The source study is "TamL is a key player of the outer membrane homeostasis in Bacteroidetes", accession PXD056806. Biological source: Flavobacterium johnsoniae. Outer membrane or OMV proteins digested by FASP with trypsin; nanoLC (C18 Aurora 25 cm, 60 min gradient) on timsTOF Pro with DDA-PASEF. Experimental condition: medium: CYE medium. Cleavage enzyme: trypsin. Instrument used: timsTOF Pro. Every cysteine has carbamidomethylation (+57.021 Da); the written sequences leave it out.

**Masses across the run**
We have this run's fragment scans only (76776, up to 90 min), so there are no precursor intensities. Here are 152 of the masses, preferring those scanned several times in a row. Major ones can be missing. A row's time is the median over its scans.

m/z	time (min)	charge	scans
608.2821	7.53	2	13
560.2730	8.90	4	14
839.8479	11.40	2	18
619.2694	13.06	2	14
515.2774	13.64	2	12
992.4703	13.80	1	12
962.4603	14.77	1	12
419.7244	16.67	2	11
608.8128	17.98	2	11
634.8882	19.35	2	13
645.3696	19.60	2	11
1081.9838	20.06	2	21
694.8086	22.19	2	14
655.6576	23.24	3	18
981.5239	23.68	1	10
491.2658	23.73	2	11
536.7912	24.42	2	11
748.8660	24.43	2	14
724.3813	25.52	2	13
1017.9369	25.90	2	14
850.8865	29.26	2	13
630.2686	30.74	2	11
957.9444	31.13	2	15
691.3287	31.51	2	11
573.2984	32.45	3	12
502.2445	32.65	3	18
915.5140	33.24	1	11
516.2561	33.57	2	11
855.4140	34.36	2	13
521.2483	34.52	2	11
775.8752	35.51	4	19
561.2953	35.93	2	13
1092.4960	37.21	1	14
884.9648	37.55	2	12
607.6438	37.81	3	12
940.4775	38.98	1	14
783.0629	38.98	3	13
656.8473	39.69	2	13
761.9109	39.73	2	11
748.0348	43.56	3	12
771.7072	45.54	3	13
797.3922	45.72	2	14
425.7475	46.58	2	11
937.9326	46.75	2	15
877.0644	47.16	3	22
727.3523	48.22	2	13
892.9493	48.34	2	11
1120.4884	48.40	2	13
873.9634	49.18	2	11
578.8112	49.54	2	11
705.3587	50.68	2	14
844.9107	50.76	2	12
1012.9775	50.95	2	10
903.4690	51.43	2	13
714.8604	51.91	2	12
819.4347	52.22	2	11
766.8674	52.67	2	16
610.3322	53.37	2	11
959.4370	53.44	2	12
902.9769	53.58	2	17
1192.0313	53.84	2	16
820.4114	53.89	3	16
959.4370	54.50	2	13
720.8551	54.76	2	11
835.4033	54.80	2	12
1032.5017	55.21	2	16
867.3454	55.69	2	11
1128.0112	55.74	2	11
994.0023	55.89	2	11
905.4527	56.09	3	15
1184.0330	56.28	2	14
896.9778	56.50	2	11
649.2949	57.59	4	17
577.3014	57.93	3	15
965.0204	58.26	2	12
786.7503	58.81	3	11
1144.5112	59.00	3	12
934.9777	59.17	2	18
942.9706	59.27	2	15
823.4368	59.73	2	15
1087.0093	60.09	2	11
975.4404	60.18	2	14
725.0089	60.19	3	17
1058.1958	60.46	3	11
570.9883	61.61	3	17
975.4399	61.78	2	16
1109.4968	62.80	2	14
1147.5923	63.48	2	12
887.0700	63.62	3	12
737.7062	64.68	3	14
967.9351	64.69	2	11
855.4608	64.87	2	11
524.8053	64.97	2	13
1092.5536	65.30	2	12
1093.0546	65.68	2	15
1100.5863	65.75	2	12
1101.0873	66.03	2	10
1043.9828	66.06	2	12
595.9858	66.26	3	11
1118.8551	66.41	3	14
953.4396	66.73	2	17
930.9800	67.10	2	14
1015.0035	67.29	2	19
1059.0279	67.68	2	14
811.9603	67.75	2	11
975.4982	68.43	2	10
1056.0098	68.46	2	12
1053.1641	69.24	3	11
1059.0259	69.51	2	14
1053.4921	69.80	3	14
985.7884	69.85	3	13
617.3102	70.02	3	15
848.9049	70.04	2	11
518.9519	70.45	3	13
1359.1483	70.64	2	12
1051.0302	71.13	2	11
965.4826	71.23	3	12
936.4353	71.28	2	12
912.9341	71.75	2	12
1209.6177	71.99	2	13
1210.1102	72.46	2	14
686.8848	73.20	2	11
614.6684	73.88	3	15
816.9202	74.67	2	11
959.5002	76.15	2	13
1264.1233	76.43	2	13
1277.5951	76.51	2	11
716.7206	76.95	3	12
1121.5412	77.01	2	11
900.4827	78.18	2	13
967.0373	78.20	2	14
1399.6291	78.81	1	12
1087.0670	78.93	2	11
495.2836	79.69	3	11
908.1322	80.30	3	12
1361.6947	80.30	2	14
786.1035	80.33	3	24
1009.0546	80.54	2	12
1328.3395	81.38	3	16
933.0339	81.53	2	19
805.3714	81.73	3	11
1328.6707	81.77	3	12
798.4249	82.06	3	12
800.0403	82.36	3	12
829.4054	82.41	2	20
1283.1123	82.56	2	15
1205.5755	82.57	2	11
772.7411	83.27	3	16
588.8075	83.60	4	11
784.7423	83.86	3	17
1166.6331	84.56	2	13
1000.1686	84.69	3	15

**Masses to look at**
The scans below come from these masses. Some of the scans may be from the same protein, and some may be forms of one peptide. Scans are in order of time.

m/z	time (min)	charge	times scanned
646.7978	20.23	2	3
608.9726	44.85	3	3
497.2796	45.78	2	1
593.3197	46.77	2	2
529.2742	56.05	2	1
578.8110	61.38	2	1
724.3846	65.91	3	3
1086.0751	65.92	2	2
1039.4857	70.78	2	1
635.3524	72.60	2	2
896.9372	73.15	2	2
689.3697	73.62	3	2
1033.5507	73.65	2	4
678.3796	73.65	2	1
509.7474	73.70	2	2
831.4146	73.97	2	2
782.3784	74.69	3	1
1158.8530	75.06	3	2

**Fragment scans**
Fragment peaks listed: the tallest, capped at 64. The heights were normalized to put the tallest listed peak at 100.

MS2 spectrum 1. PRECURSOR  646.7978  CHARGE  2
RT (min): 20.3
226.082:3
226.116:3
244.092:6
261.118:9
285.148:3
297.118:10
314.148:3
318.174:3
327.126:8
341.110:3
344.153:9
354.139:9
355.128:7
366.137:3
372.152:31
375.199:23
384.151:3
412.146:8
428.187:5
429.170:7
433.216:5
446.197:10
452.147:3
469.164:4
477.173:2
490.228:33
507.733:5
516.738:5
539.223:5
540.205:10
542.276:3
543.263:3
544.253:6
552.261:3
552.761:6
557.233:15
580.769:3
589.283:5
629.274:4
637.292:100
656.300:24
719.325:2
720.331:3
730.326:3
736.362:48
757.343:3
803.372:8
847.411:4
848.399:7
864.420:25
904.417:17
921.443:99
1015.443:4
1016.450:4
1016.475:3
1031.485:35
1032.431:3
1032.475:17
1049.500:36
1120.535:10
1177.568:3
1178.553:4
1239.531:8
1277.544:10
Candidate sequences:
1) EMGLSREDAER - 60%
Protein: Uncharacterized protein (SAMN05444388_1205, A0A1M5VU32), if the peptide is right
What each peak is:
* 375.199 = y3
* 490.228 = y4
* 803.372 = b7

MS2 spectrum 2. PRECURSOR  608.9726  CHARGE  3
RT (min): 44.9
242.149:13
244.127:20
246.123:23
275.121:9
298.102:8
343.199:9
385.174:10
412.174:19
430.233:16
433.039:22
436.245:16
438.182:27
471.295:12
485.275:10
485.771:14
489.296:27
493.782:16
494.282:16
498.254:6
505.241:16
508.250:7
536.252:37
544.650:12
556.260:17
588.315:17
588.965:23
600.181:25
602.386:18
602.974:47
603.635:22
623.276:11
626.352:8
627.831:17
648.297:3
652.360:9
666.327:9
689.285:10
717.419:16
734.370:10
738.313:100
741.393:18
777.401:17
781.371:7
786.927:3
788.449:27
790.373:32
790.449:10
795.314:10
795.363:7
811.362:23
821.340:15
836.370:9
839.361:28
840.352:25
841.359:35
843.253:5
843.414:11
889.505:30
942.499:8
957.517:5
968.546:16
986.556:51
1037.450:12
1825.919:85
Candidate sequences:
1) QYYVSDT[Dehydrated]PTADIKDVK - 50%
2) QYYVS[Dehydrated]DTPTADIKDVK - 20%
3) QYYVSD[Dehydrated]TPTADIKDVK - 20%
Protein: Aminopeptidase N-like protein (Fjoh_1773, A5FJ10)
What each peak is (first sequence):
* 343.199 = y3-18
* 385.174 = int(VSDT[Dehydrated])
* 436.245 = y8-18^2
* 471.295 = y4-18
* 485.275 = y9-17^2
* 489.296 = y4
* 493.782 = y9^2
* 494.282 = y9^2+i
* 536.252 = b4-18
* 602.386 = y5
* 602.974 = prec-18^3
* 623.276 = b5-18
* 626.352 = int(PTADIK)
* 717.419 = y6
* 738.313 = b6-18
* 781.371 = b14-18^2
* 788.449 = y7
* 790.373 = b14^2
* 811.362 = a7
* 821.340 = b7-18
* 839.361 = b7
* 889.505 = y8
* 968.546 = y9-18
* 986.556 = y9
* 1037.450 = b9

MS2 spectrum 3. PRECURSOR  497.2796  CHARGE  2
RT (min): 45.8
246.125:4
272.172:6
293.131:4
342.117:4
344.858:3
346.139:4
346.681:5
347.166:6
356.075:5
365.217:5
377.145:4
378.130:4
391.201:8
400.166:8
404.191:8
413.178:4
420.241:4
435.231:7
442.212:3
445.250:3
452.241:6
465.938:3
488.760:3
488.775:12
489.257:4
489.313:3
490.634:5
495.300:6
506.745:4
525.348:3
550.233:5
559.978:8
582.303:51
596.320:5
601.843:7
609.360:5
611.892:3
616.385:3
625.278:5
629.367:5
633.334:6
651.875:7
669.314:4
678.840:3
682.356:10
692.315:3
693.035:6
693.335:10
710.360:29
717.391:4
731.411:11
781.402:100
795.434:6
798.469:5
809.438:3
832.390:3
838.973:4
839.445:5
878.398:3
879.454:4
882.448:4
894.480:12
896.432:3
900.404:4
Candidate sequences:
1) VIAQFYPR - 99%
Protein: Aminopeptidase N-like protein (Fjoh_1773, A5FJ10)
What each peak is:
* 272.172 = y2
* 347.166 = y5-17^2
* 391.201 = y6^2
* 435.231 = y3
* 488.760 = prec-17^2
* 582.303 = y4
* 693.335 = y5-17
* 710.360 = y5
* 781.402 = y6
* 894.480 = y7

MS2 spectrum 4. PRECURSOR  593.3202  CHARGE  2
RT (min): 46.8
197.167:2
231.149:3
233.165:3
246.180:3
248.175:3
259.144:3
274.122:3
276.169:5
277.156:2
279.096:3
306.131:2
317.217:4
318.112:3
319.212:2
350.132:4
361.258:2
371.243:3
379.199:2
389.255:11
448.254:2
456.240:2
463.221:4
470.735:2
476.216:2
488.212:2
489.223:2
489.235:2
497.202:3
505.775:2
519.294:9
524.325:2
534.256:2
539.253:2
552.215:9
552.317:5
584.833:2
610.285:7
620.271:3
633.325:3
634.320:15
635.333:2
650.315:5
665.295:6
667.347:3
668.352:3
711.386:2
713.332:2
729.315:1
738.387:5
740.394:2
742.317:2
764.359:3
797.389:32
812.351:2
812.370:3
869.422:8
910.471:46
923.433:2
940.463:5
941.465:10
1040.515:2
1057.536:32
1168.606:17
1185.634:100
Candidate sequences:
1) KFIYDAMAVK - 99%
Protein: Aminopeptidase N-like protein (Fjoh_1773, A5FJ10)
What each peak is:
* 246.180 = y2
* 248.175 = a2
* 259.144 = b2-17
* 274.122 = int(AMA)
* 276.169 = b2
* 277.156 = int(IY)
* 279.096 = int(YD)
* 317.217 = y3
* 318.112 = int(DAM)
* 350.132 = int(YDA)
* 361.258 = a3
* 371.243 = b3-18
* 389.255 = b3
* 448.254 = y4
* 463.221 = int(IYDA)
* 470.735 = b8^2
* 519.294 = y5
* 524.325 = a4
* 539.253 = int(FIYD)
* 552.317 = b4
* 634.320 = y6
* 650.315 = b5-17
* 667.347 = b5
* 738.387 = b6
* 797.389 = y7
* 869.422 = b7
* 910.471 = y8
* 923.433 = b8-17
* 940.463 = b8
* 1040.515 = y9-17
* 1057.536 = y9
* 1185.634 = prec

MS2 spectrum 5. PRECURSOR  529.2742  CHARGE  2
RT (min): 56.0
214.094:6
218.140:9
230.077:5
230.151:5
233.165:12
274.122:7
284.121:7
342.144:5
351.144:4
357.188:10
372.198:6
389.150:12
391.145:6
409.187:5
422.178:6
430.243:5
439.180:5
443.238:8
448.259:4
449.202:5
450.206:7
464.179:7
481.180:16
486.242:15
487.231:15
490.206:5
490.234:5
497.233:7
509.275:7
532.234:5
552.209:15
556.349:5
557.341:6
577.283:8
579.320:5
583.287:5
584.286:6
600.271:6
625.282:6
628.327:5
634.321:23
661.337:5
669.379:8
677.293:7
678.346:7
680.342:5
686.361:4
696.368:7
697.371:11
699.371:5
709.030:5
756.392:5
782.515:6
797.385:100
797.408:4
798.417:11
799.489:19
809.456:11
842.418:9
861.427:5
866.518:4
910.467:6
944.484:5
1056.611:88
Relative to scan 4, the neutral mass is about 128.09 Da lighter. The peaks in common include that scan's y4, y6, y7 and y8.
Candidate sequences:
1) FIYDAMAVK - 98%
Protein: Aminopeptidase N-like protein (Fjoh_1773, A5FJ10)
What each peak is:
* 233.165 = a2
* 274.122 = int(AMA)
* 389.150 = int(DAMA)
* 448.259 = y4
* 634.321 = y6
* 797.385 = y7
* 910.467 = y8

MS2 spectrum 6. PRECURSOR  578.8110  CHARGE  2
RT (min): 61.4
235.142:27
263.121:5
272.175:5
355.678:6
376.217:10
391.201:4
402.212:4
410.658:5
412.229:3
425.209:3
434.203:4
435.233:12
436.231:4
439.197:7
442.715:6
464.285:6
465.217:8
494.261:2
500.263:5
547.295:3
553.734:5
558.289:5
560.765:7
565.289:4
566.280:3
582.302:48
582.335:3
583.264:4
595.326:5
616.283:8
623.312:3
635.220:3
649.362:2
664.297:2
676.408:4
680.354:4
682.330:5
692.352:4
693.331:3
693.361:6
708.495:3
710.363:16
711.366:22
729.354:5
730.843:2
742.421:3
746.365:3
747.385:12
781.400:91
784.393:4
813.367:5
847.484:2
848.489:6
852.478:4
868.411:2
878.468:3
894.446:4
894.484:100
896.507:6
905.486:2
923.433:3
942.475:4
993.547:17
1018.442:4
Relative to scan 3, this peptide measures about 163.06 Da heavier. The peaks in common include that scan's y2, y3, y4, y5, y6, y6^2 and y7.
Candidate sequences:
1) YVIAQFYPR - 99%
Protein: Aminopeptidase N-like protein (Fjoh_1773, A5FJ10)
What each peak is:
* 235.142 = a2
* 272.175 = y2
* 355.678 = y5^2
* 376.217 = b3
* 391.201 = y6^2
* 435.233 = y3
* 439.197 = int(QFY)
* 558.289 = b5-17
* 582.302 = y4
* 693.331 = y5-17
* 710.363 = y5
* 781.400 = y6
* 868.411 = b7-17
* 894.484 = y7
* 993.547 = y8

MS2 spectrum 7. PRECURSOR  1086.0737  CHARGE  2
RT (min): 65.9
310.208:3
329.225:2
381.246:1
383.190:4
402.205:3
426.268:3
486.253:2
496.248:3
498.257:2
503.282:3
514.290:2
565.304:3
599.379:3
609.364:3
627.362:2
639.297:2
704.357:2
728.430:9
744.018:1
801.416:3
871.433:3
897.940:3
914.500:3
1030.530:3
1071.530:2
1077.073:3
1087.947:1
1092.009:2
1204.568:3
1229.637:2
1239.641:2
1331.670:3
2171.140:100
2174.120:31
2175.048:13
Candidate sequences:
1) LLTADIDVTNNSWPKVEQK - 90%
Protein: Aminopeptidase N-like protein (Fjoh_1773, A5FJ10)
What each peak is:
* 310.208 = b3-18
* 381.246 = b4-18
* 486.253 = y4-17
* 503.282 = y4
* 514.290 = b5
* 599.379 = a6
* 609.364 = b6-18
* 627.362 = b6
* 728.430 = y6
* 914.500 = y7
* 1077.073 = prec-18^2
* 1229.637 = y10
* 1239.641 = b12-18
* 2171.140 = prec

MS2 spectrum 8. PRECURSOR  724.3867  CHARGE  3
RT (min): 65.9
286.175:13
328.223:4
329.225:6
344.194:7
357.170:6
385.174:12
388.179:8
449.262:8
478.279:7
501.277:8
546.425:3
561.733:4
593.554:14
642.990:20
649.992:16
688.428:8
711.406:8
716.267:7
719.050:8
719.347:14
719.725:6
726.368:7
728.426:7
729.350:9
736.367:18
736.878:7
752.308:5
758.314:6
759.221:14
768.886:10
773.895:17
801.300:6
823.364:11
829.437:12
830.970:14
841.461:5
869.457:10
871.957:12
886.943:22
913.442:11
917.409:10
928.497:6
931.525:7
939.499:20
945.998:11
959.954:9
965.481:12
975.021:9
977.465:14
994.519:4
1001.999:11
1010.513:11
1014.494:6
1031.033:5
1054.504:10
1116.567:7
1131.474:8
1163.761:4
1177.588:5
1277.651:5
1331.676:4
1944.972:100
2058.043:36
Candidate sequences:
1) LLTADIDVTNNSWPKVEQK - 90%
Protein: Aminopeptidase N-like protein (Fjoh_1773, A5FJ10)
What each peak is:
* 286.175 = int(LTA)
* 328.223 = b3
* 501.277 = y8^2
* 711.406 = y6-17
* 728.426 = y6
* 829.437 = y14^2
* 841.461 = b8
* 886.943 = y15^2
* 913.442 = y16-18^2
* 1944.972 = y17
* 2058.043 = y18

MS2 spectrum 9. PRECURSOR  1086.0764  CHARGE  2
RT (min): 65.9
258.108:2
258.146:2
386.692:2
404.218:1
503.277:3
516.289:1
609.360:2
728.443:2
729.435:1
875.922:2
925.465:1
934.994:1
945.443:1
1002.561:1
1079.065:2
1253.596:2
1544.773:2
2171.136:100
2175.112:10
Candidate sequences:
1) LLTADIDVTNNSWPKVEQK - 60%
Protein: Aminopeptidase N-like protein (Fjoh_1773, A5FJ10), if the peptide is right
What each peak is:
* 258.146 = y2-17
* 404.218 = y3
* 503.277 = y4
* 609.360 = b6-18
* 728.443 = y6
* 1544.773 = y13
* 2171.136 = prec

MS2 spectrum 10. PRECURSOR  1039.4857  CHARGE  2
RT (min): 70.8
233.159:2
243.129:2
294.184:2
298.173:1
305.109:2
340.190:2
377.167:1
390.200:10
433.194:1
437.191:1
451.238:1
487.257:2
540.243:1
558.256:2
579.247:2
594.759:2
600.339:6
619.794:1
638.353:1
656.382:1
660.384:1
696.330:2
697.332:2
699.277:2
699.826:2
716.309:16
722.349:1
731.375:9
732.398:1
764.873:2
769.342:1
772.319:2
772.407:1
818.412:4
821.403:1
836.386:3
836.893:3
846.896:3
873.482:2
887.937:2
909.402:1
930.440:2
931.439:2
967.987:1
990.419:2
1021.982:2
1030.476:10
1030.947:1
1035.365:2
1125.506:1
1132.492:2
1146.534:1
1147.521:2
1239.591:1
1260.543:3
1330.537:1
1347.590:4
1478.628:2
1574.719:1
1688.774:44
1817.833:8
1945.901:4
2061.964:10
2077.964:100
Candidate sequences:
1) FLEPIMSNSETIHQFGNN - 99%
Protein: Aminopeptidase N-like protein (Fjoh_1773, A5FJ10)
What each peak is:
* 390.200 = b3
* 487.257 = b4
* 579.247 = y5
* 600.339 = b5
* 699.277 = y6-17
* 716.309 = y6
* 731.375 = b6
* 818.412 = b7
* 836.386 = y15-17^2
* 836.893 = y15-17^2+i
* 887.937 = b15^2
* 909.402 = y16^2
* 930.440 = y8
* 1030.476 = prec-18^2
* 1146.534 = y10
* 1260.543 = y11
* 1347.590 = y12
* 1478.628 = y13
* 1574.719 = y14-17
* 1688.774 = y15
* 1817.833 = y16
* 1945.901 = b17
* 2077.964 = prec

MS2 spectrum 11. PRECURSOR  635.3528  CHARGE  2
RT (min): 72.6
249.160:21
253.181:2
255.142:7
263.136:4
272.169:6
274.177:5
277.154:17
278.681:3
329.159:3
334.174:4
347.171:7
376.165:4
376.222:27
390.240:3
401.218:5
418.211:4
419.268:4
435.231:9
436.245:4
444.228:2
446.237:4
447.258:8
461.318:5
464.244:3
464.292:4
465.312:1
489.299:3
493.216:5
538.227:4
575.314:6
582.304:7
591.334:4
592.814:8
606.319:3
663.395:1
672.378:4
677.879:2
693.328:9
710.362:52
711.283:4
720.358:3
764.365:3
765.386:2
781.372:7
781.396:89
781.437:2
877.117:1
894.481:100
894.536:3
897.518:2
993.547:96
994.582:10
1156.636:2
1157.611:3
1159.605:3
Relative to scan 6, this peptide measures about 113.08 Da heavier. Recurring here: scan 6's y2, y3, y4, y5, y6, y7 and y8. Shifted by that mass: that scan's b3 to 489.299 (b4 here).
Candidate sequences:
1) LYVIAQFYPR - 99%
Protein: Aminopeptidase N-like protein (Fjoh_1773, A5FJ10)
What each peak is:
* 249.160 = a2
* 255.142 = y2-17
* 263.136 = int(YV)
* 272.169 = y2
* 277.154 = b2
* 347.171 = y5-17^2
* 376.222 = b3
* 418.211 = y3-17
* 435.231 = y3
* 447.258 = int(YVIA)
* 489.299 = b4
* 582.304 = y4
* 693.328 = y5-17
* 710.362 = y5
* 764.365 = y6-17
* 781.396 = y6
* 894.481 = y7
* 993.547 = y8

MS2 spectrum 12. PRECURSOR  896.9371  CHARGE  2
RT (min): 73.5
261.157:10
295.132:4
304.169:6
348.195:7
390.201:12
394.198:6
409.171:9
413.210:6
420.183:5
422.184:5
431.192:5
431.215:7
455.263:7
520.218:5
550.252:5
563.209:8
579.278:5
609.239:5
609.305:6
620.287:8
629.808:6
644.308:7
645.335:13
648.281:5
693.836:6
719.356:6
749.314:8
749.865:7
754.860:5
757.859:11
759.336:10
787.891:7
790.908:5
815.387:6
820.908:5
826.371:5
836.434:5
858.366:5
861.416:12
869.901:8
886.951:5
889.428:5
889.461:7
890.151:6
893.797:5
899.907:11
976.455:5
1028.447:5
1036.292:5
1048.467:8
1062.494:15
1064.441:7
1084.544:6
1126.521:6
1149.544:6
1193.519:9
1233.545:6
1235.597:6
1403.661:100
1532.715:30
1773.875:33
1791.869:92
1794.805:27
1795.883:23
Compared with scan 10, this peptide measures about 285.10 Da lighter. The peaks in common include that scan's b3. Shifted by that mass: scan 10's y8 to 645.335 (y5 here), y12 to 1062.494 (y9 here), y13 to 1193.519 (y10 here), y15 to 1403.661 (y12 here), y16 to 1532.715 (y13 here).
Candidate sequences:
1) FLEPIMSNSETIHQF - 70%
Protein: Aminopeptidase N-like protein (Fjoh_1773, A5FJ10), if the peptide is right
What each peak is:
* 261.157 = b2
* 390.201 = b3
* 431.215 = y7^2
* 645.335 = y5
* 757.859 = y13-18^2
* 861.416 = y7
* 1062.494 = y9
* 1193.519 = y10
* 1403.661 = y12
* 1532.715 = y13

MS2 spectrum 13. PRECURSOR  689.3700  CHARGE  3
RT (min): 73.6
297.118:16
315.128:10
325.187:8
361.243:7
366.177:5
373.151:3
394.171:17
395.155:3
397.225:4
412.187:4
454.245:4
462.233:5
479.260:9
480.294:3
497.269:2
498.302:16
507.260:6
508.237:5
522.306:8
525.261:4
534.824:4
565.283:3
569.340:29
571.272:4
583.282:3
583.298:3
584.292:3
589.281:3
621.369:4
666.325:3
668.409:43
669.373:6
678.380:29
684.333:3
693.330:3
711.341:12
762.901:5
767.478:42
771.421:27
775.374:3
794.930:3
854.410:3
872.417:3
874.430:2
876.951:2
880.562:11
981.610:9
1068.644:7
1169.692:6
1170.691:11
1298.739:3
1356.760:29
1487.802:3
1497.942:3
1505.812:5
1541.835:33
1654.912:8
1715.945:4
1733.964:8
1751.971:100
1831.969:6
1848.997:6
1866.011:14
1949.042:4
Candidate sequences:
1) EANPLWGETSTLVVAHTLK - 99%
Protein: Aminopeptidase N-like protein (Fjoh_1773, A5FJ10)
What each peak is:
* 297.118 = b3-18
* 315.128 = b3
* 325.187 = int(NPL)
* 361.243 = y3
* 373.151 = int(WGE)
* 394.171 = b4-18
* 395.155 = b4-17
* 397.225 = int(PLW)
* 412.187 = b4
* 454.245 = int(PLWG)
* 480.294 = y4-18
* 497.269 = a5
* 498.302 = y4
* 507.260 = b5-18
* 508.237 = b5-17
* 525.261 = b5
* 534.824 = y10^2
* 569.340 = y5
* 668.409 = y6
* 669.373 = y13-18^2
* 678.380 = y13^2
* 684.333 = int(PLWGET)
* 693.330 = b6-18
* 711.341 = b6
* 762.901 = y14-17^2
* 767.478 = y7
* 771.421 = y14^2
* 880.562 = y8
* 981.610 = y9
* 1068.644 = y10
* 1169.692 = y11
* 1298.739 = y12
* 1541.835 = y14
* 1654.912 = y15
* 1733.964 = y16-18
* 1751.971 = y16
* 1848.997 = y17-17
* 1866.011 = y17

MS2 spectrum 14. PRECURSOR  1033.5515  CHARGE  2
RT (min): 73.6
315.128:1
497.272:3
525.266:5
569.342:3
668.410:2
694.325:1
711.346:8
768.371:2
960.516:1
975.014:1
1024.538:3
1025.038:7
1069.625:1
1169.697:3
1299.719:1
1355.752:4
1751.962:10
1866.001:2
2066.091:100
Same neutral mass as scan 13, at another charge and at about the same time. The peaks in common include scan 13's b3, b5, b6, y5, y6, y11, y16 and y17.
Candidate sequences:
1) EANPLWGETSTLVVAHTLK - 90%
Protein: Aminopeptidase N-like protein (Fjoh_1773, A5FJ10)
What each peak is:
* 315.128 = b3
* 497.272 = a5
* 525.266 = b5
* 569.342 = y5
* 668.410 = y6
* 694.325 = b6-17
* 711.346 = b6
* 768.371 = b7
* 960.516 = y18-17^2
* 1024.538 = prec-18^2
* 1025.038 = prec-17^2
* 1169.697 = y11
* 1355.752 = y13
* 1751.962 = y16
* 1866.001 = y17
* 2066.091 = prec

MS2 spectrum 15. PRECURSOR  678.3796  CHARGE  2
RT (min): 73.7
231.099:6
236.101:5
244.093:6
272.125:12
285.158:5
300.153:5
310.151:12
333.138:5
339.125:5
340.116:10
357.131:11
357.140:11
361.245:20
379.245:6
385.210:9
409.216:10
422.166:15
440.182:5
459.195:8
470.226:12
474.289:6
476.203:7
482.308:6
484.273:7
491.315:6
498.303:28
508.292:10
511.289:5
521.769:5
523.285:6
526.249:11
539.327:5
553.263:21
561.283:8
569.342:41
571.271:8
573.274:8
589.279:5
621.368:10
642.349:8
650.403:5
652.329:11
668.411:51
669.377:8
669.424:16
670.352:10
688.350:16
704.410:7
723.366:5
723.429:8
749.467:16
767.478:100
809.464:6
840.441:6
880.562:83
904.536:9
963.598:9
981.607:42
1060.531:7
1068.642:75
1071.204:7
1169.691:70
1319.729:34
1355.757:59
Relative to scan 13, this peptide measures about 710.34 Da lighter. The peaks in common include scan 13's y4, y5, y6, y7, y8, y9, y10 and y11.
Candidate sequences:
1) GETSTLVVAHTLK - 99%
Protein: Aminopeptidase N-like protein (Fjoh_1773, A5FJ10)
What each peak is:
* 231.099 = int(ET)
* 310.151 = int(AHT)
* 357.140 = b4-18
* 361.245 = y3
* 476.203 = b5
* 482.308 = y9-18^2
* 491.315 = y9^2
* 498.303 = y4
* 569.342 = y5
* 571.271 = b6-18
* 589.279 = b6
* 650.403 = y6-18
* 668.411 = y6
* 669.377 = prec-18^2
* 688.350 = b7
* 749.467 = y7-18
* 767.478 = y7
* 840.441 = b9-18
* 880.562 = y8
* 963.598 = y9-18
* 981.607 = y9
* 1068.642 = y10
* 1169.691 = y11
* 1355.757 = prec

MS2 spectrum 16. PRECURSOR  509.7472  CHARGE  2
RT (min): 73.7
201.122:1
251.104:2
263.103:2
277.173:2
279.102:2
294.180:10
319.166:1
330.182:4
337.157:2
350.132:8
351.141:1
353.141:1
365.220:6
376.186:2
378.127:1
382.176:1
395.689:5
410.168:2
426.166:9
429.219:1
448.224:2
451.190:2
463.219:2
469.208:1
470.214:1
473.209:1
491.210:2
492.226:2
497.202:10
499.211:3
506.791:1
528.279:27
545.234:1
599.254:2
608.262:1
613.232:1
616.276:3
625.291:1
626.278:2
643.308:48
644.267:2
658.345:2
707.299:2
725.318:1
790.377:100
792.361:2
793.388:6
Candidate sequences:
1) DLFDYAFK - 99%
Protein: Aminopeptidase N-like protein (Fjoh_1773, A5FJ10)
What each peak is:
* 201.122 = a2
* 263.103 = int(FD)
* 294.180 = y2
* 350.132 = int(DYA)
* 365.220 = y3
* 376.186 = b3
* 382.176 = int(YAF)
* 395.689 = y6^2
* 426.166 = int(FDY)
* 463.219 = a4
* 473.209 = b4-18
* 491.210 = b4
* 497.202 = int(FDYA)
* 528.279 = y4
* 625.291 = y5-18
* 626.278 = y5-17
* 643.308 = y5
* 707.299 = b6-18
* 725.318 = b6
* 790.377 = y6

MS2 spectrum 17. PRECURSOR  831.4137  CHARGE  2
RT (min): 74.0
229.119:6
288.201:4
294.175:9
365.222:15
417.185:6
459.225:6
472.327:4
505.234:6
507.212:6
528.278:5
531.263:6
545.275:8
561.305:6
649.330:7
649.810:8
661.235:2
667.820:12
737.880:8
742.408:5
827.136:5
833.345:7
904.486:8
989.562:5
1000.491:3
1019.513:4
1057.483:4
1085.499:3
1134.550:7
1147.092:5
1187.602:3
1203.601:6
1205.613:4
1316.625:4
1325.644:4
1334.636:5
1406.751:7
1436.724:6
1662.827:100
Against scan 16, the neutral mass is about 643.33 Da heavier. Shared peaks include scan 16's y2, y3 and y4. Shifted by that mass: that scan's b3 to 1019.513 (b9 here), b4 to 1134.550 (b10 here).
Candidate sequences:
1) EVVMGKDLFDYAFK - 99%
Protein: Aminopeptidase N-like protein (Fjoh_1773, A5FJ10)
What each peak is:
* 229.119 = b2
* 294.175 = y2
* 365.222 = y3
* 459.225 = b4
* 528.278 = y4
* 667.820 = y11^2
* 1000.491 = y8-18
* 1019.513 = b9
* 1134.550 = b10
* 1203.601 = y10
* 1316.625 = y11-18
* 1334.636 = y11

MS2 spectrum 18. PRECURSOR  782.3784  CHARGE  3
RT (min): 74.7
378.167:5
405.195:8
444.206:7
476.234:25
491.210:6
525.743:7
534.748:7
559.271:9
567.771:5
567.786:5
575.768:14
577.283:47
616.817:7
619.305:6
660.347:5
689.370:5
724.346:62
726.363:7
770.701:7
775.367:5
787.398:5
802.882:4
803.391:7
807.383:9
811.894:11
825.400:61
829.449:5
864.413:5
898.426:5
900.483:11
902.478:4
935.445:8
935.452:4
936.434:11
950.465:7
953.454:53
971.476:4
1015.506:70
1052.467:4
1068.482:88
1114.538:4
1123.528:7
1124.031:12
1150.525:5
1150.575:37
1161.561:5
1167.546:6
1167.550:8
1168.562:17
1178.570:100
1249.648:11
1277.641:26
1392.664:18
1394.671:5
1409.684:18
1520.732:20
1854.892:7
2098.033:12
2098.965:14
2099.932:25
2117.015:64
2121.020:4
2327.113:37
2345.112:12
Candidate sequences:
1) VEDFKPLADYVDQTFTAEEK - 99%
Protein: Aminopeptidase N-like protein (Fjoh_1773, A5FJ10)
What each peak is:
* 378.167 = int(DYV)
* 405.195 = y3
* 444.206 = int(VDQT)
* 476.234 = y4
* 491.210 = b4
* 525.743 = y9-18^2
* 534.748 = y9^2
* 559.271 = y5-18
* 575.768 = y10-17^2
* 577.283 = y5
* 619.305 = b5
* 724.346 = y6
* 802.882 = b14-17^2
* 803.391 = b14-17^2+i
* 807.383 = y7-18
* 825.400 = y7
* 829.449 = b7
* 900.483 = b8
* 935.445 = y8-18
* 935.452 = b16^2
* 936.434 = y8-17
* 953.454 = y8
* 1015.506 = b9
* 1068.482 = y9
* 1114.538 = y19-18^2
* 1123.528 = y19^2
* 1124.031 = y19^2+i
* 1150.525 = y10-17
* 1150.575 = a10
* 1161.561 = b10-17
* 1167.550 = y10
* 1178.570 = b10
* 1249.648 = a11
* 1277.641 = b11
* 1392.664 = b12
* 1520.732 = b13
* 1854.892 = y16
* 2098.965 = y18-18
* 2117.015 = y18
* 2345.112 = prec

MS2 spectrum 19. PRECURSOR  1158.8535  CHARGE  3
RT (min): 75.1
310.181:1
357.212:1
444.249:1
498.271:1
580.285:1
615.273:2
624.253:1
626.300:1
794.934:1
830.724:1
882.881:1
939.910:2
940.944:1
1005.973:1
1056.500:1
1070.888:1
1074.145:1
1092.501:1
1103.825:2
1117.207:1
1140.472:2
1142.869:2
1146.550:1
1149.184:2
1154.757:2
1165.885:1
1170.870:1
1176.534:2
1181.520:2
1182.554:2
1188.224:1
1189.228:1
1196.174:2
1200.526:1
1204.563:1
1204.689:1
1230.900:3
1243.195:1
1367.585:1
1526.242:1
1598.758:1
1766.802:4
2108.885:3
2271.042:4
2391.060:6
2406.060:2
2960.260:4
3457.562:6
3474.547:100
Candidate sequences:
1) AVSVSAEDQGMEYPMICWNFGRPDENGVTSK - 90%
Protein: Aminopeptidase N-like protein (Fjoh_1773, A5FJ10)
What each peak is:
* 357.212 = b4
* 444.249 = b5
* 580.285 = y11^2
* 1005.973 = y17^2
* 1200.526 = y20^2
* 1367.585 = b13
* 1766.802 = y15
* 2271.042 = y19
* 2960.260 = y25
* 3474.547 = prec

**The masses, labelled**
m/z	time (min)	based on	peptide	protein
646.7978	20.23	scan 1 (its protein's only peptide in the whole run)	EMGLSREDAER (uncertain)	Uncharacterized protein (A0A1M5VU32), if the peptide is right (rests on one peptide)
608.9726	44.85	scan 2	QYYVSDT[Dehydrated]PTADIKDVK (site uncertain)	Aminopeptidase N-like protein (A5FJ10)
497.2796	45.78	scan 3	VIAQFYPR	Aminopeptidase N-like protein (A5FJ10)
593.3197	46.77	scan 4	KFIYDAMAVK	Aminopeptidase N-like protein (A5FJ10)
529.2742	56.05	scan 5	FIYDAMAVK	Aminopeptidase N-like protein (A5FJ10)
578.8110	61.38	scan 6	YVIAQFYPR	Aminopeptidase N-like protein (A5FJ10)
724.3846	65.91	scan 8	LLTADIDVTNNSWPKVEQK	Aminopeptidase N-like protein (A5FJ10)
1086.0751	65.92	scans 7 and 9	LLTADIDVTNNSWPKVEQK	Aminopeptidase N-like protein (A5FJ10)
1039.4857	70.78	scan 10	FLEPIMSNSETIHQFGNN	Aminopeptidase N-like protein (A5FJ10)
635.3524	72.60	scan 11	LYVIAQFYPR	Aminopeptidase N-like protein (A5FJ10)
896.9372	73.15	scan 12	FLEPIMSNSETIHQF (uncertain)	Aminopeptidase N-like protein (A5FJ10), if the peptide is right
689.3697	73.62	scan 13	EANPLWGETSTLVVAHTLK	Aminopeptidase N-like protein (A5FJ10)
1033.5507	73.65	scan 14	EANPLWGETSTLVVAHTLK	Aminopeptidase N-like protein (A5FJ10)
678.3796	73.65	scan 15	GETSTLVVAHTLK	Aminopeptidase N-like protein (A5FJ10)
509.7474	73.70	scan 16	DLFDYAFK	Aminopeptidase N-like protein (A5FJ10)
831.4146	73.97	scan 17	EVVMGKDLFDYAFK	Aminopeptidase N-like protein (A5FJ10)
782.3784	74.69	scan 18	VEDFKPLADYVDQTFTAEEK	Aminopeptidase N-like protein (A5FJ10)
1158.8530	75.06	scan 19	AVSVSAEDQGMEYPMICWNFGRPDENGVTSK	Aminopeptidase N-like protein (A5FJ10)

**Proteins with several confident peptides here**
- Scans 2, 3, 4, 5, 6, 7, 8, 10, 11, 13, 14, 15, 16, 17, 18 and 19: 14 peptides of Aminopeptidase N-like protein (Fjoh_1773, A5FJ10). These scans cover residues 210-219, 330-339, 354-372, 386-416, 489-506, 520-533, 584-599, 633-652 and 723-741 of its 745 residues. Scans 9 and 12 may belong here too.